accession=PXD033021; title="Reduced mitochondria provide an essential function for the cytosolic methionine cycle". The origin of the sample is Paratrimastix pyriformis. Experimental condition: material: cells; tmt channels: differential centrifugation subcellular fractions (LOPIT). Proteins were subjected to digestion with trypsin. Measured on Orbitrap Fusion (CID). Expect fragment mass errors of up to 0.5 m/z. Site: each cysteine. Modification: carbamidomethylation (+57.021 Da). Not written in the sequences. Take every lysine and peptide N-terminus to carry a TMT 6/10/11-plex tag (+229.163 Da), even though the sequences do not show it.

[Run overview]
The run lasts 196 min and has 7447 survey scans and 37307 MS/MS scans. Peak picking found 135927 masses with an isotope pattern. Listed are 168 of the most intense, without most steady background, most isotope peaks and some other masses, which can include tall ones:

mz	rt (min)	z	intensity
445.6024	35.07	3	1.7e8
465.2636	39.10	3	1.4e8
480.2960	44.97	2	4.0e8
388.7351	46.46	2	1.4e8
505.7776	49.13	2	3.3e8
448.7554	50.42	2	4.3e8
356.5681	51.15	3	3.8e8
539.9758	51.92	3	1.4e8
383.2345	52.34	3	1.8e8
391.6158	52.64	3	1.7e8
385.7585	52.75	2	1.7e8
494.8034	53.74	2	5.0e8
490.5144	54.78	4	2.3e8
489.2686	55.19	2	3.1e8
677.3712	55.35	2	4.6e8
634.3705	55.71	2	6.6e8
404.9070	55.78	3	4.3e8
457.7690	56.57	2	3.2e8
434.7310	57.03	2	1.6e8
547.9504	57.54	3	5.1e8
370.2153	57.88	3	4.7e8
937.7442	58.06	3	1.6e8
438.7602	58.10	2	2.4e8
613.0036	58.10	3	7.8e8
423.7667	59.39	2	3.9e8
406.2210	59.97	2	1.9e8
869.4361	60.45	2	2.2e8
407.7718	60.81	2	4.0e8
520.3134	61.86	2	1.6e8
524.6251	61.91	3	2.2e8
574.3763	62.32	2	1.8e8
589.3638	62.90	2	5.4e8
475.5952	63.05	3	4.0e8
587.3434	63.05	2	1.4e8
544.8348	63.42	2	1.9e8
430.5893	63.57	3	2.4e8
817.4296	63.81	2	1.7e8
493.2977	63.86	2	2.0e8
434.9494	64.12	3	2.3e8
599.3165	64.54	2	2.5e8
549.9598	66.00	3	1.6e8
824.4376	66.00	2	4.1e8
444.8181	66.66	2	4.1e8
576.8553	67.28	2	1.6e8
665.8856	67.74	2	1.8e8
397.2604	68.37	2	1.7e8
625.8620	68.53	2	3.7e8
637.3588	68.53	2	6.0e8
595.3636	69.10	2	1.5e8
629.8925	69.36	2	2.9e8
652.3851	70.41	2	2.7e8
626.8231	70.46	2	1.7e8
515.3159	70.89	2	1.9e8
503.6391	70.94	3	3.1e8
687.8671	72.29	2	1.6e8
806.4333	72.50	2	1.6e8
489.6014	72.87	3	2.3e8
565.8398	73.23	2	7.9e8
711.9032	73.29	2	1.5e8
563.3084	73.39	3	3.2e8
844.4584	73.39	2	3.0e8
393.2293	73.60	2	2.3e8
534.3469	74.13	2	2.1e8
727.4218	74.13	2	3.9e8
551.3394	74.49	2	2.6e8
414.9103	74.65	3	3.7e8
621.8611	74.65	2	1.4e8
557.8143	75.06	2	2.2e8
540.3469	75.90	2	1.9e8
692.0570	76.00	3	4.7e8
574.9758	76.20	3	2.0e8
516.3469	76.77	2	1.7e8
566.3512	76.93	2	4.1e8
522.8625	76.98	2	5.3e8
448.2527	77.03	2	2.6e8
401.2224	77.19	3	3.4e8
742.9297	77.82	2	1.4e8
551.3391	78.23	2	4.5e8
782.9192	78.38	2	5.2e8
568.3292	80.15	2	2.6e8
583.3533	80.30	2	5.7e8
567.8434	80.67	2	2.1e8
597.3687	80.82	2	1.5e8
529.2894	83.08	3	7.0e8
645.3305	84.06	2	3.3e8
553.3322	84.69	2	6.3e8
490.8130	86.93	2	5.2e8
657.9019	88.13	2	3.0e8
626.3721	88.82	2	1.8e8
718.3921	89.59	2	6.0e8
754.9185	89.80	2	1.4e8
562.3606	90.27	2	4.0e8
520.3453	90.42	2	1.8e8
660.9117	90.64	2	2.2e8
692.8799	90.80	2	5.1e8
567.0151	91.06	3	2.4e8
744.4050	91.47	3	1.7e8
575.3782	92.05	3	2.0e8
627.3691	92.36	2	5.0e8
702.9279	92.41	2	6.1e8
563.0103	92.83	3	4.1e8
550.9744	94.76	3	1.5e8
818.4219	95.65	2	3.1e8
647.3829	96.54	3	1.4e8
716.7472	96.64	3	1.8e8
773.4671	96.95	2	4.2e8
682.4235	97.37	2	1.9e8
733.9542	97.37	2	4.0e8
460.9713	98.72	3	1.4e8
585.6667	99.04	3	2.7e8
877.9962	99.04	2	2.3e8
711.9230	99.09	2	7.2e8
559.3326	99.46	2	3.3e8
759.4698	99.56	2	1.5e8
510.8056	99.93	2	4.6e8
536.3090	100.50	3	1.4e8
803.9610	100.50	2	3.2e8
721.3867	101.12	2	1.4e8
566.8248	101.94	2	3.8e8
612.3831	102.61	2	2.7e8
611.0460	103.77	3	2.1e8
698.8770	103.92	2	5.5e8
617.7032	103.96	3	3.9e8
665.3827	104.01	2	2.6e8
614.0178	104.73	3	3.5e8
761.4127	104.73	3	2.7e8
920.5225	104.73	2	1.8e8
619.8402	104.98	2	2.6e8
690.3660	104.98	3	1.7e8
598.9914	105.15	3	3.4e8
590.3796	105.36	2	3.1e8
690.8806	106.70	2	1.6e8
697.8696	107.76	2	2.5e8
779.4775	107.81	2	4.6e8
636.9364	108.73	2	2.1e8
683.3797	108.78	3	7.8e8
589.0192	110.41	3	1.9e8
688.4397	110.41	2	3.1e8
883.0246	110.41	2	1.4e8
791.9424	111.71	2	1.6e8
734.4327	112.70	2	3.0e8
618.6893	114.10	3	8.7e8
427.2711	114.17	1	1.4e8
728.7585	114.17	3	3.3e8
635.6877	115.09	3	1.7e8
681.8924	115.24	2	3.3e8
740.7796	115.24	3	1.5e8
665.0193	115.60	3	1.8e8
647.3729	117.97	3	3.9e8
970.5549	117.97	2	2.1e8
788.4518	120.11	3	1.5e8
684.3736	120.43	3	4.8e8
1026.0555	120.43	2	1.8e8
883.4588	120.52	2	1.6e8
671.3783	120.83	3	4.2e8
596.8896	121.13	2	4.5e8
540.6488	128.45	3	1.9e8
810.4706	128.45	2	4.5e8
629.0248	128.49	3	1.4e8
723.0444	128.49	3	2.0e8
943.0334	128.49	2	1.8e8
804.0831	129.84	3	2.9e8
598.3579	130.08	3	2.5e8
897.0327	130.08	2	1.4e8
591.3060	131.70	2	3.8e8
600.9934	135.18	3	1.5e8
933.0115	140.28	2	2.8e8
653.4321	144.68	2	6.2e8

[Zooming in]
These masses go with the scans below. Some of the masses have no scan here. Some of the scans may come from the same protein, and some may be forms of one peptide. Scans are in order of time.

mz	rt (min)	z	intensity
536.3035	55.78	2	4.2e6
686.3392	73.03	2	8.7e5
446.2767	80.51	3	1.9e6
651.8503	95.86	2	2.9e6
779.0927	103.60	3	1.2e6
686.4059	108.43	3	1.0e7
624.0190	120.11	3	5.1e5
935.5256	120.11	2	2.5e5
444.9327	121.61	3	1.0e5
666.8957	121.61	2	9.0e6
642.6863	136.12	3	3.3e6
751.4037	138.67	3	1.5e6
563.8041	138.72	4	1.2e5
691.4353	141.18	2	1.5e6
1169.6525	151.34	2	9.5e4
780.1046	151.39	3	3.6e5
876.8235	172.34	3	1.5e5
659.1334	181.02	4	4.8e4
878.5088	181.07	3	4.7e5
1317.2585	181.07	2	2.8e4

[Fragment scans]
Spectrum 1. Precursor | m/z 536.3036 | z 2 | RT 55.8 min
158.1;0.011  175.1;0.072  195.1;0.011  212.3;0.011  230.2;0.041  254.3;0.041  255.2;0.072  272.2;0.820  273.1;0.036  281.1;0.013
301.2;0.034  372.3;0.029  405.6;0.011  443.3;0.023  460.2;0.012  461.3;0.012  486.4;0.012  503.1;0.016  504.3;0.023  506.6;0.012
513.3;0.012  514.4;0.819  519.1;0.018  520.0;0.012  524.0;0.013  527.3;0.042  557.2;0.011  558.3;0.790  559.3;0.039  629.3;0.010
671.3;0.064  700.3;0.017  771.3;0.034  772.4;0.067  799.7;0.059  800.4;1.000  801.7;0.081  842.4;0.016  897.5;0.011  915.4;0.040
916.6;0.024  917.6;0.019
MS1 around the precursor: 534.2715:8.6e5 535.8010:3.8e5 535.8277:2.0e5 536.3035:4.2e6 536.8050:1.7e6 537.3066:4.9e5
Labelled peaks:
- y1, 175.1
- y2, 272.2
- y4, 514.4
- y7, 771.3
- b1, 301.2
- b2, 372.3
- b3, 443.3
- b4, 558.3
- b5, 671.3
- b6, 800.4
- y2-H2O, 254.3
- y2-NH3, 255.2
- a6, 772.4
- precursor-H2O(2+), 527.3
- b4 iso1, 559.3
Assignment: AAADLEPR
Confidence: confident, 99%
Other contenders: none close

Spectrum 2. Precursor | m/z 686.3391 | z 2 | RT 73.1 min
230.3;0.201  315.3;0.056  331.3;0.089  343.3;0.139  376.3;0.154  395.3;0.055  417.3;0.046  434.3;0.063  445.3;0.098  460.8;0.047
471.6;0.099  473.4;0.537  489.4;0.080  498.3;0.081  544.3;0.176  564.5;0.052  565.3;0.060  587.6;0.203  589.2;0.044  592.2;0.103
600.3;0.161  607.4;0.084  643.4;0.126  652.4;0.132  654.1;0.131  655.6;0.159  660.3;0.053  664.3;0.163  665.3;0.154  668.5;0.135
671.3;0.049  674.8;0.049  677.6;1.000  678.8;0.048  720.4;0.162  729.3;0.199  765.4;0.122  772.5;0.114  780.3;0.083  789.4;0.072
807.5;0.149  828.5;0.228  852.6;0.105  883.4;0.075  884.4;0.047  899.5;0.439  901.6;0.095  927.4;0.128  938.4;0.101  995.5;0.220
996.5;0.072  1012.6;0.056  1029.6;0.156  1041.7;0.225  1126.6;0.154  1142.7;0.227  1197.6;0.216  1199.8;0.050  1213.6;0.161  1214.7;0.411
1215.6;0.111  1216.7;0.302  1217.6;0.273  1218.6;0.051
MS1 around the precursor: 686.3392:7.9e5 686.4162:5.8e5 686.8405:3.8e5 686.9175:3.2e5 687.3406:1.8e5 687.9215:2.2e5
Labelled peaks:
- y4, 434.3
- y5, 565.3
- y6, 652.4
- y7, 780.3
- y8, 927.4
- b1, 331.3
- b2, 445.3
- b4, 720.4
- b5, 807.5
- b6, 938.4
- b7, 995.5
- b8, 1126.6
- b9, 1197.6
- b5-H2O, 789.4
- a3, 564.5
- precursor-H2O(2+), 677.6
- b7 iso1, 996.5
Assignment: TNFQSMGMAR
Confidence: confident, 99%
Other contenders: none close

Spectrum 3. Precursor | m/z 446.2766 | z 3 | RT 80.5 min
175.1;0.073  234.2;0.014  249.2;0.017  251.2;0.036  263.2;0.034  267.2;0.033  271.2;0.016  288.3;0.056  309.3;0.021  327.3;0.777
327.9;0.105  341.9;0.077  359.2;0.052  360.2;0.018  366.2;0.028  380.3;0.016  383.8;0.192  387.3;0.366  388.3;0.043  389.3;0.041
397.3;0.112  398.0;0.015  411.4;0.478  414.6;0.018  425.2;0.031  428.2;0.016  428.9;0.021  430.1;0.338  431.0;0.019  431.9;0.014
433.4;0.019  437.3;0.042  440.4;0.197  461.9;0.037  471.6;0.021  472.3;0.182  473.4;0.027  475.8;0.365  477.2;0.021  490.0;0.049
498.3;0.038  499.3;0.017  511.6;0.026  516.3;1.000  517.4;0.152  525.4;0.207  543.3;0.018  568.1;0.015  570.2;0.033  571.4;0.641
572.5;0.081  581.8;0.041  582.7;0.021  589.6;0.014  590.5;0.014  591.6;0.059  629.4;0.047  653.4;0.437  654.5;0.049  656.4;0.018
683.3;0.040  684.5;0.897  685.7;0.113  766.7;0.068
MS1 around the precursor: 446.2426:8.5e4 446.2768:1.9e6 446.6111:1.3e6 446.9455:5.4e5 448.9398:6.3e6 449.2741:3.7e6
Labelled peaks:
- y1, 175.1
- y2, 288.3
- y3, 387.3
- y4, 516.3
- y5, 653.4
- y5(2+), 327.3
- y6(2+), 383.8
- y8(2+), 490.0
- b1, 359.2
- b2, 472.3
- b3, 571.4
- b4, 684.5
- b5(2+), 411.4
- b6(2+), 475.8
- b7(2+), 525.4
- y4-H2O, 498.3
- precursor-H2O(3+), 440.4
- b1 iso1, 360.2
- y3 iso1, 388.3
- b2 iso1, 473.4
- y4-H2O iso1, 499.3
- y4 iso1, 517.4
- b3 iso1, 572.5
- y5 iso1, 654.5
Assignment: EIVLHEVIR
Confidence: confident, 99%
Other contenders: none close

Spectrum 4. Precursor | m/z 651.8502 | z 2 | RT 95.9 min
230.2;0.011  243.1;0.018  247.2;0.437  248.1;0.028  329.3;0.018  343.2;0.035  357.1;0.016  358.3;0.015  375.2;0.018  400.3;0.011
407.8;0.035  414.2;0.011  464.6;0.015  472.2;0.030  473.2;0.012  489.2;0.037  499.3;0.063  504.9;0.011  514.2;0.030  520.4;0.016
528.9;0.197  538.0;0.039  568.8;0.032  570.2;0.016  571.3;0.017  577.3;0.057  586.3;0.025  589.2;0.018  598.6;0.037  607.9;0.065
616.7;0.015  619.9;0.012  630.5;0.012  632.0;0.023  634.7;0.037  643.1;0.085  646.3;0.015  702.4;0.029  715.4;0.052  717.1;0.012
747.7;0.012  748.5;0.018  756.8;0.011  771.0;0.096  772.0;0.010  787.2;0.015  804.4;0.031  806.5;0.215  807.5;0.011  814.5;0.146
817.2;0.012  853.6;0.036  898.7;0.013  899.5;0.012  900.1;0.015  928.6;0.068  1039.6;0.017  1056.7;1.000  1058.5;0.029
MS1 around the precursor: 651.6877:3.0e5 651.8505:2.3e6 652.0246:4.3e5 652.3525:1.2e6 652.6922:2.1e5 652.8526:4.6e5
Labelled peaks:
- y2, 247.2
- y4, 489.2
- y7, 804.4
- b3, 499.3
- b4, 586.3
- b5, 715.4
- b6, 814.5
- b7, 928.6
- b8, 1056.7
- y4-NH3, 472.2
- precursor-H2O(2+), 643.1
- y4-NH3 iso1, 473.2
Assignment: VAVSEVNQPM
Confidence: confident, 99%
Other contenders: none close

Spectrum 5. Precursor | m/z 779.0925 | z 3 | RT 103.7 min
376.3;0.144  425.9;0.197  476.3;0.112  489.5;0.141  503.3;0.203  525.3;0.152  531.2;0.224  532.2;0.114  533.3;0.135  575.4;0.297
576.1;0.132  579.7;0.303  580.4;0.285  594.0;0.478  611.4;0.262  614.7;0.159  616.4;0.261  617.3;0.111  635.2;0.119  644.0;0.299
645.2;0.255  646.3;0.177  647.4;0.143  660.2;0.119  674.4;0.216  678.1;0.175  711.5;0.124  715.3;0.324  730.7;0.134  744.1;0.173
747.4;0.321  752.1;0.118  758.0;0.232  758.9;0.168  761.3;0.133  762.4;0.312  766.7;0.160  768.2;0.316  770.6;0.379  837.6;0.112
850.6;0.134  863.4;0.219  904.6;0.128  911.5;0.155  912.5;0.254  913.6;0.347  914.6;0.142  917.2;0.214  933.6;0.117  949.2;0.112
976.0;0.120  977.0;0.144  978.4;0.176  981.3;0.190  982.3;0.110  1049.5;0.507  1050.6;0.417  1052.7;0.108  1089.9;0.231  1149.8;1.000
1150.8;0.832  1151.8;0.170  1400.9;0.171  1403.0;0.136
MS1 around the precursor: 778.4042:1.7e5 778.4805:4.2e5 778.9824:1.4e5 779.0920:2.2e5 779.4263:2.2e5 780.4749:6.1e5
Labelled peaks:
- y5, 611.4
- y7, 837.6
- y10, 1052.7
- y11, 1149.8
- y11(2+), 575.4
- y12(2+), 644.0
- y17(2+), 917.2
- b3, 503.3
- b4, 616.4
- b6, 850.6
- b7, 978.4
- b8, 1049.5
- b9(2+), 594.0
- b11(2+), 678.1
- b15(2+), 863.4
- b17(2+), 976.0
- b5-H2O, 761.3
- b4 iso1, 617.3
- b8 iso1, 1050.6
- y11 iso1, 1150.8
Assignment: SADLYAQAHPAGSPELLPLR
Confidence: confident, 99%
Other contenders: none close

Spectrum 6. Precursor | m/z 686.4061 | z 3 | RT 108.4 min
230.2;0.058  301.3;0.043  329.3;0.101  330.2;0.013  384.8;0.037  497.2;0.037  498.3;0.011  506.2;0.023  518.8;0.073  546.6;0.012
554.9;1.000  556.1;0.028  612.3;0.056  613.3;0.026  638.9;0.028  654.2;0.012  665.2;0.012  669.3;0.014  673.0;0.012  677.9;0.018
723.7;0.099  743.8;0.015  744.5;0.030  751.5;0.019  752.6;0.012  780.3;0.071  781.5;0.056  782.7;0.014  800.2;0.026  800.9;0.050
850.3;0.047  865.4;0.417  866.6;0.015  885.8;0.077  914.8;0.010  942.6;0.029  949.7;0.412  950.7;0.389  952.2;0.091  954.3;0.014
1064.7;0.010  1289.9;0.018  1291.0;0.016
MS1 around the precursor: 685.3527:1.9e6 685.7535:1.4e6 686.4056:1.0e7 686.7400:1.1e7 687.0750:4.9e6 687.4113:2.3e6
Labelled peaks:
- y9, 949.7
- y13(2+), 723.7
- b1, 329.3
- b4, 612.3
- b5(2+), 384.8
- b8(2+), 554.9
- b10(2+), 638.9
- b13(2+), 800.9
- b14(2+), 850.3
- b15(2+), 885.8
- a1, 301.3
- b6 or y16(2+), 865.4
- b4 iso1, 613.3
Assignment: VPADRPQDPAPLLVALR
Confidence: confident, 99%
Other contenders: none close

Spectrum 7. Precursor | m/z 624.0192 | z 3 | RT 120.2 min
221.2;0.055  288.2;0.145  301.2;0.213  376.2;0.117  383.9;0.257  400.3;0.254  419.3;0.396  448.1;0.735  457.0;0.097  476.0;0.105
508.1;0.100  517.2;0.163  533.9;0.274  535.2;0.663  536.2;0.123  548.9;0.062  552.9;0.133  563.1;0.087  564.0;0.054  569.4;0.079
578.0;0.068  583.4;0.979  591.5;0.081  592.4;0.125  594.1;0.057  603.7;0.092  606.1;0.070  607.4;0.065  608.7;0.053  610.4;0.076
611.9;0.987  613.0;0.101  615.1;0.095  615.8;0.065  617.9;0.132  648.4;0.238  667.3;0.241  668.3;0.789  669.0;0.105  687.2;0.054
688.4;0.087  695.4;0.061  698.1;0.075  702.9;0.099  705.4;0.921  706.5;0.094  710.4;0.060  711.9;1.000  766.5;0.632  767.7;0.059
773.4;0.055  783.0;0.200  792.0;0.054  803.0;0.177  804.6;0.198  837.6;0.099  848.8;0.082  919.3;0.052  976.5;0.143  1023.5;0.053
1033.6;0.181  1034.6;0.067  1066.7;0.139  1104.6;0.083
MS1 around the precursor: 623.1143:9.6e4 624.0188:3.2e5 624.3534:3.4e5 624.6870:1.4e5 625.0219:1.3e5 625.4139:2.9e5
Labelled peaks:
- y2, 288.2
- y4, 535.2
- y5, 648.4
- y6, 705.4
- y7, 804.6
- y9, 976.5
- y10, 1033.6
- y11, 1104.6
- y11(2+), 552.9
- b1, 301.2
- b2, 400.3
- b4, 610.4
- b5, 667.3
- b6, 766.5
- b6(2+), 383.9
- b7, 837.6
- b7(2+), 419.3
- b10, 1066.7
- b10(2+), 533.9
- b11(2+), 583.4
- b12(2+), 611.9
- b13(2+), 668.3
- b14(2+), 711.9
- b15(2+), 792.0
- b16(2+), 848.8
- y6-NH3, 688.4
- b4-H2O, 592.4
- b14-H2O(2+), 702.9
- b15-H2O(2+), 783.0
- y3 or b8(2+), 448.1
- y10(2+) or y4-H2O, 517.2
- y4 iso1, 536.2
- y6 iso1, 706.5
- b6 iso1, 767.7
- y10 iso1, 1034.6
Assignment: AVPLGVAGGDVGLSCLR
Confidence: confident, 99%
Other contenders: none close

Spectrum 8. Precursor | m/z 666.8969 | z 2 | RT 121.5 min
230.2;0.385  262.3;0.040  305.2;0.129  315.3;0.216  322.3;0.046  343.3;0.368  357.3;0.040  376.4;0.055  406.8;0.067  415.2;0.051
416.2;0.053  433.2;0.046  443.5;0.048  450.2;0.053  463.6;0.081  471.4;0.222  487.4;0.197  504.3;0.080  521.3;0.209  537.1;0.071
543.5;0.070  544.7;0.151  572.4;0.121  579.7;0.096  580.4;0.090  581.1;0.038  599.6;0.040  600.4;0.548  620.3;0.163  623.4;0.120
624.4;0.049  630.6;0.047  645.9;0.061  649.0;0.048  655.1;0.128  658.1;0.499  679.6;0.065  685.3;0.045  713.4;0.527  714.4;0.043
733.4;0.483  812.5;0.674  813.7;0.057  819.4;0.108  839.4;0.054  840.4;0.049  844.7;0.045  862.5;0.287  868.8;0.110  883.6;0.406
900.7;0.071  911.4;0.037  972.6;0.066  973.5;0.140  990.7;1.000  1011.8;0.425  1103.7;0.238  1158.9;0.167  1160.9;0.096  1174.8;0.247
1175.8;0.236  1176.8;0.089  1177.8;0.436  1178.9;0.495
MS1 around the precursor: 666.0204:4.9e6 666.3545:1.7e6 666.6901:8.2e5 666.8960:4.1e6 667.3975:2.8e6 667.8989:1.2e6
Labelled peaks:
- y2, 322.3
- y3, 450.2
- y4, 521.3
- y5, 620.3
- y6, 733.4
- y7, 862.5
- y8, 990.7
- b1, 343.3
- b2, 471.4
- b3, 600.4
- b4, 713.4
- b5, 812.5
- b6, 883.6
- b7, 1011.8
- b8, 1158.9
- y2-NH3, 305.2
- y3-NH3, 433.2
- y4-NH3, 504.3
- y7-H2O, 844.7
- y8-H2O, 972.6
- y8-NH3, 973.5
- a1, 315.3
- a2, 443.5
- a3, 572.4
- precursor-H2O(2+), 658.1
- b4 iso1, 714.4
Assignment: IQELVAQFR
Confidence: confident, 99%
Other contenders: none close

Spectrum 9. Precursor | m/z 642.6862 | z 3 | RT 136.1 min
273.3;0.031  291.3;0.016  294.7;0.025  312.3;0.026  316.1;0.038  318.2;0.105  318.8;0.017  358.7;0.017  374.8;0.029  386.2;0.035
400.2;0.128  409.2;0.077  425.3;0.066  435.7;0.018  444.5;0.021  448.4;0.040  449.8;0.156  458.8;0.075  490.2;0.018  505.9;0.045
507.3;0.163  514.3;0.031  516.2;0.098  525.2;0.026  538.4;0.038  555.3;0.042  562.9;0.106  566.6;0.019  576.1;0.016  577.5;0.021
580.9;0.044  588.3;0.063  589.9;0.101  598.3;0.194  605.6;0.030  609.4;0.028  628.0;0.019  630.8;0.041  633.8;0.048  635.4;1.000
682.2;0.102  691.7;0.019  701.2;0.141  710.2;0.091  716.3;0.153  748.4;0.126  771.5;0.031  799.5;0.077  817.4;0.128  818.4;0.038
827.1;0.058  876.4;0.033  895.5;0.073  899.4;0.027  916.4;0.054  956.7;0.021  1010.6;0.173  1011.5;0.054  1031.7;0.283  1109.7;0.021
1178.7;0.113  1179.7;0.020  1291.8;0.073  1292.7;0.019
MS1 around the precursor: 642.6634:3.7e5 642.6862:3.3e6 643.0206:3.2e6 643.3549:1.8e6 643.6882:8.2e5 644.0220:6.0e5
Labelled peaks:
- y2, 312.3
- y3, 425.3
- y4, 538.4
- y5, 635.4
- y5(2+), 318.2
- y6, 748.4
- y6(2+), 374.8
- y7, 895.5
- y7(2+), 448.4
- y8, 1010.6
- y8(2+), 505.9
- y9, 1109.7
- y9(2+), 555.3
- b3, 588.3
- b4, 716.3
- b5, 817.4
- b6, 916.4
- b7, 1031.7
- b7(2+), 516.2
- b8, 1178.7
- b8(2+), 589.9
- b9, 1291.8
- b13(2+), 876.4
- b6-NH3, 899.4
- b7-H2O(2+), 507.3
- b8-H2O(2+), 580.9
- b5 iso1, 818.4
- y8 iso1, 1011.5
- b8 iso1, 1179.7
- b9 iso1, 1292.7
Assignment: DGWQTVDFLPILHR
Confidence: confident, 99%
Other contenders: none close

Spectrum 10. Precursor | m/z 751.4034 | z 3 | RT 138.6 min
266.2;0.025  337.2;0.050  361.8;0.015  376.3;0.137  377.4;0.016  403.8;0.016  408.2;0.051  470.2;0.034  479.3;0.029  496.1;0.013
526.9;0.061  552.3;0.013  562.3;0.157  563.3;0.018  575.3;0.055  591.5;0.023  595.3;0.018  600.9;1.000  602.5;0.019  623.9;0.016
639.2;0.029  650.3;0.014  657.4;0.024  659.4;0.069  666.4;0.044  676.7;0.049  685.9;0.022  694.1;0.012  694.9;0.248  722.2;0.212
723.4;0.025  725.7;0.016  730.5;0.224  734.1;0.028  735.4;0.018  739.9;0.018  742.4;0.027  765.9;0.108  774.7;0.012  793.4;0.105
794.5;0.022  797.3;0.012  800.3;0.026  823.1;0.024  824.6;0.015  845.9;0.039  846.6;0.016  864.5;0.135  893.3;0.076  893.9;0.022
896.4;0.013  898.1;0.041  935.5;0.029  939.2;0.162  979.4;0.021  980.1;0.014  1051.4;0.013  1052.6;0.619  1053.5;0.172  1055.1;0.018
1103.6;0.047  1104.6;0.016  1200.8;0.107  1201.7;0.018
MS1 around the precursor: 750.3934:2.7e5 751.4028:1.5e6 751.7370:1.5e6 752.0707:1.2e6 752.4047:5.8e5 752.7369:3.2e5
Labelled peaks:
- y1, 376.3
- y2, 562.3
- y4, 793.4
- y5, 864.5
- y6, 935.5
- y8, 1103.6
- y9, 1200.8
- y9(2+), 600.9
- y10(2+), 657.4
- b4, 666.4
- b8, 1052.6
- b8(2+), 526.9
- b9(2+), 575.3
- b11(2+), 659.4
- b12(2+), 694.9
- b13(2+), 730.5
- b14(2+), 765.9
- b15(2+), 845.9
- b16(2+), 939.2
- y15-H2O(2+), 893.9
- b12-H2O(2+), 685.9
- y3 or b13-NH3(2+), 722.2
- y1 iso1, 377.4
- y2 iso1, 563.3
- y4 iso1, 794.5
- b8 iso1, 1053.5
- y8 iso1, 1104.6
- y9 iso1, 1201.7
Assignment: AFFASADLPPAAAACWK
Confidence: confident, 99%
Other contenders: none close

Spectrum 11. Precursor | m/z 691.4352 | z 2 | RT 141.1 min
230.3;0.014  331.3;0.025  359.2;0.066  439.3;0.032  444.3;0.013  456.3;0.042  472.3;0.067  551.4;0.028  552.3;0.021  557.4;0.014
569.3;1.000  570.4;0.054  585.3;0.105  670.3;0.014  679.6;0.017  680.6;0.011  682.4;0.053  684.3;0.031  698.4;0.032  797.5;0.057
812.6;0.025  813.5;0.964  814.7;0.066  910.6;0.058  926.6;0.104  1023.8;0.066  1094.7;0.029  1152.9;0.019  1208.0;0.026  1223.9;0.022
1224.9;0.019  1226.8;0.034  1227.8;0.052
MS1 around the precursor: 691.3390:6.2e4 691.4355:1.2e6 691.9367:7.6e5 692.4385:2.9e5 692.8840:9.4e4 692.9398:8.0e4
Labelled peaks:
- y4, 456.3
- y5, 569.3
- y6, 684.3
- y7, 797.5
- y8, 910.6
- b2, 472.3
- b3, 585.3
- b4, 698.4
- b5, 813.5
- b6, 926.6
- b8, 1094.7
- y4-NH3, 439.3
- y5-H2O, 551.4
- a1, 331.3
- a2, 444.3
- a3, 557.4
- precursor-H2O(2+), 682.4
- y5 iso1, 570.4
Assignment: ELLLDLPALR
Confidence: confident, 99%
Other contenders: none close

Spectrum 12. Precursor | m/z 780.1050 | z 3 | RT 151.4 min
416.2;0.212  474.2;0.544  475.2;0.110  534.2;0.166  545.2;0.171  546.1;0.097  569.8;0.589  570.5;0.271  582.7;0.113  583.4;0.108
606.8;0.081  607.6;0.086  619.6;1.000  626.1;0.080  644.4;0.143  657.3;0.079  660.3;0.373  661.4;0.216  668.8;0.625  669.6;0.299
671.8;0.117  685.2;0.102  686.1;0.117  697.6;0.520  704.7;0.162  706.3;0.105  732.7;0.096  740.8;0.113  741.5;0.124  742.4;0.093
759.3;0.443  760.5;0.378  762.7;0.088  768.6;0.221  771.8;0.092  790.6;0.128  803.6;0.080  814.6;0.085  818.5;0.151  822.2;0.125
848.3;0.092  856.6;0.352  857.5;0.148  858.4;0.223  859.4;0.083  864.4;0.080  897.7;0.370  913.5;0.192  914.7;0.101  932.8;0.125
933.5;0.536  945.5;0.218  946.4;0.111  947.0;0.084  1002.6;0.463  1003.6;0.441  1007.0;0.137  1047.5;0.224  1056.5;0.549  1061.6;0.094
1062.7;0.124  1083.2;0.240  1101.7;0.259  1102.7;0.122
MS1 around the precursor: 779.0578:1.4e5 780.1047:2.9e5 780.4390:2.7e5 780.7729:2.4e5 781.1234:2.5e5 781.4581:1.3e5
Labelled peaks:
- y4, 474.2
- y5, 545.2
- y6, 644.4
- y7, 759.3
- y8, 858.4
- y9, 945.5
- y10, 1002.6
- b2, 416.2
- b4, 660.3
- b6, 856.6
- b11(2+), 619.6
- b12(2+), 668.8
- b13(2+), 697.6
- b15(2+), 790.6
- b17(2+), 897.7
- b18(2+), 933.5
- b7 or y19(2+), 913.5
- y4 iso1, 475.2
- b6 iso1, 857.5
- y8 iso1, 859.4
- y9 iso1, 946.4
Assignment: SVPFPVGPGAVVGSVDVADLAR
Confidence: confident, 99%
Other contenders: none close

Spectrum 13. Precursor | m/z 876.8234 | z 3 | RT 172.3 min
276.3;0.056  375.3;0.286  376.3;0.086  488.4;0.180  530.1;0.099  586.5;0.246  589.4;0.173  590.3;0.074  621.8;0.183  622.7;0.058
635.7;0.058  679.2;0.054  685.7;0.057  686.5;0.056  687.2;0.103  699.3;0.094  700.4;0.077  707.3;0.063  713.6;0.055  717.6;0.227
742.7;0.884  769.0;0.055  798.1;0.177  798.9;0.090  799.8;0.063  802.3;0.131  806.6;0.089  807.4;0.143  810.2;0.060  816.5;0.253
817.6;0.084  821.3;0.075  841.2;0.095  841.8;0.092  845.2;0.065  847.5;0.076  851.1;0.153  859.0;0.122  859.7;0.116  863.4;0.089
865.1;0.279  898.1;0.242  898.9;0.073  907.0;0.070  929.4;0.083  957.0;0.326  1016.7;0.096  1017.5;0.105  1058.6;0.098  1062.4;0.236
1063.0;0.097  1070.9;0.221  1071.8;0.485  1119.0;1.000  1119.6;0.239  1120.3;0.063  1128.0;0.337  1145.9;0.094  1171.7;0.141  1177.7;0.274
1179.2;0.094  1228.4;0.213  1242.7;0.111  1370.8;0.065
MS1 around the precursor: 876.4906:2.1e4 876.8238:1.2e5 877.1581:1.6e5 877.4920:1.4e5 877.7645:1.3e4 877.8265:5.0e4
Labelled peaks:
- y2, 276.3
- y3, 375.3
- y4, 488.4
- y5, 589.4
- y6, 717.6
- y7, 816.5
- y9, 1016.7
- b9, 1058.6
- b10, 1171.7
- b10(2+), 586.5
- b11, 1242.7
- b11(2+), 621.8
- b12, 1370.8
- b13(2+), 742.7
- b16(2+), 907.0
- b17(2+), 957.0
- b20(2+), 1128.0
- y15-H2O(2+), 841.2
- b14-H2O(2+), 798.1
- b16-H2O(2+), 898.1
- b20-H2O(2+), 1119.0
- y3 iso1, 376.3
- y5 iso1, 590.3
- y7 iso1, 817.6
Assignment: TGGQTQAGQLAQLESLVQTLVTR
Confidence: confident, 99%
Other contenders: none close

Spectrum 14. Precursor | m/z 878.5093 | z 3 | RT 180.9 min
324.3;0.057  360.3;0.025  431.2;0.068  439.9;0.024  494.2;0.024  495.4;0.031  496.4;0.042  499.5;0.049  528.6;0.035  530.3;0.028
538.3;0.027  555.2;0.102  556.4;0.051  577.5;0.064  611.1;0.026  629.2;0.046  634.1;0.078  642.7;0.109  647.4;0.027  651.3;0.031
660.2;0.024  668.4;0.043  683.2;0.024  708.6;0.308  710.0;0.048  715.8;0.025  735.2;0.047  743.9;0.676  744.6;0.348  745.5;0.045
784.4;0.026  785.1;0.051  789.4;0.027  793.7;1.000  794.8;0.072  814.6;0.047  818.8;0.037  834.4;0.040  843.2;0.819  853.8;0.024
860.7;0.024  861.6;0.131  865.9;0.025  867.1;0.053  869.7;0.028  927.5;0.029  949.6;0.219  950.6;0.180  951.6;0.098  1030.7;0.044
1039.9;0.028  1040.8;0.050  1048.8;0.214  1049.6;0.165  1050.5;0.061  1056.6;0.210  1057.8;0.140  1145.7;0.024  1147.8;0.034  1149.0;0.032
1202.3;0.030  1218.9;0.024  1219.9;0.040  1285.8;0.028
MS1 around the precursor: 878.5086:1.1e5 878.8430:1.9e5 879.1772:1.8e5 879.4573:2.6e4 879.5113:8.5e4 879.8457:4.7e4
Relative to scan 4, the neutral mass is about 1330.82 Da heavier. Shared peaks include scan 4's b3, b6 and b8.
Labelled peaks:
- y5, 555.2
- y6, 668.4
- y9, 949.6
- y10, 1048.8
- y11, 1147.8
- y12, 1218.9
- b3, 499.5
- b6, 814.6
- b8, 1056.6
- b10(2+), 642.7
- b11(2+), 708.6
- b12(2+), 743.9
- b13(2+), 793.7
- b14(2+), 843.2
- y8-NH3, 861.6
- y5 iso1, 556.4
- y10 iso1, 1049.6
- b8 iso1, 1057.8
Assignment: VAVSEVNQPMMAVVAPILPLLGR
Confidence: confident, 99%
Other contenders: none close

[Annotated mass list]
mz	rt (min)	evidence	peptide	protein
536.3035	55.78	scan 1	AAADLEPR	Uncharacterized protein (A0ABQ8U7T9)
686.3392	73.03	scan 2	TNFQSMGMAR	F-box domain-containing protein (A0ABQ8UMQ5)
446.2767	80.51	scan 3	EIVLHEVIR	F-box domain-containing protein (A0ABQ8UMQ5)
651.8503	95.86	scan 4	VAVSEVNQPM	F-box domain-containing protein (A0ABQ8UMQ5)
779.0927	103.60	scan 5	SADLYAQAHPAGSPELLPLR	Nucleolar protein 9 (A0ABQ8URE1)
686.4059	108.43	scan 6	VPADRPQDPAPLLVALR	F-box domain-containing protein (A0ABQ8UMQ5)
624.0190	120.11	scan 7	AVPLGVAGGDVGLSCLR	F-box domain-containing protein (A0ABQ8UMQ5)
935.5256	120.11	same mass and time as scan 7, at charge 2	AVPLGVAGGDVGLSCLR	F-box domain-containing protein (A0ABQ8UMQ5)
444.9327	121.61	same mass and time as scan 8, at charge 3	IQELVAQFR	F-box domain-containing protein (A0ABQ8UMQ5)
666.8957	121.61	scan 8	IQELVAQFR	F-box domain-containing protein (A0ABQ8UMQ5)
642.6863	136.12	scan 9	DGWQTVDFLPILHR	F-box domain-containing protein (A0ABQ8UMQ5)
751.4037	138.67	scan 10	AFFASADLPPAAAACWK	F-box domain-containing protein (A0ABQ8UMQ5)
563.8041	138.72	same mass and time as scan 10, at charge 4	AFFASADLPPAAAACWK	F-box domain-containing protein (A0ABQ8UMQ5)
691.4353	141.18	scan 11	ELLLDLPALR	F-box domain-containing protein (A0ABQ8UMQ5)
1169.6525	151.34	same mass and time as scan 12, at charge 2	SVPFPVGPGAVVGSVDVADLAR	F-box domain-containing protein (A0ABQ8UMQ5)
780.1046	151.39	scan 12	SVPFPVGPGAVVGSVDVADLAR	F-box domain-containing protein (A0ABQ8UMQ5)
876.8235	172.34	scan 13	TGGQTQAGQLAQLESLVQTLVTR	Uncharacterized protein (A0ABQ8U7T9)
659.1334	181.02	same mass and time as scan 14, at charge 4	VAVSEVNQPMMAVVAPILPLLGR	F-box domain-containing protein (A0ABQ8UMQ5)
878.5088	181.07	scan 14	VAVSEVNQPMMAVVAPILPLLGR	F-box domain-containing protein (A0ABQ8UMQ5)
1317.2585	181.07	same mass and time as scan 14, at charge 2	VAVSEVNQPMMAVVAPILPLLGR	F-box domain-containing protein (A0ABQ8UMQ5)

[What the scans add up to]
- Scans 1 and 13: 2 peptides of Uncharacterized protein (PAPYR_9687, A0ABQ8U7T9). These scans cover residues 305-312 and 422-444 of its 1267 residues.
- Scans 2, 3, 4, 6, 7, 8, 9, 10, 11, 12 and 14: 11 peptides of F-box domain-containing protein (PAPYR_3496, A0ABQ8UMQ5). These scans cover residues 104-112, 194-202, 294-316, 326-347, 438-454, 680-696, 718-731, 738-754, 764-773 and 819-828 of its 845 residues.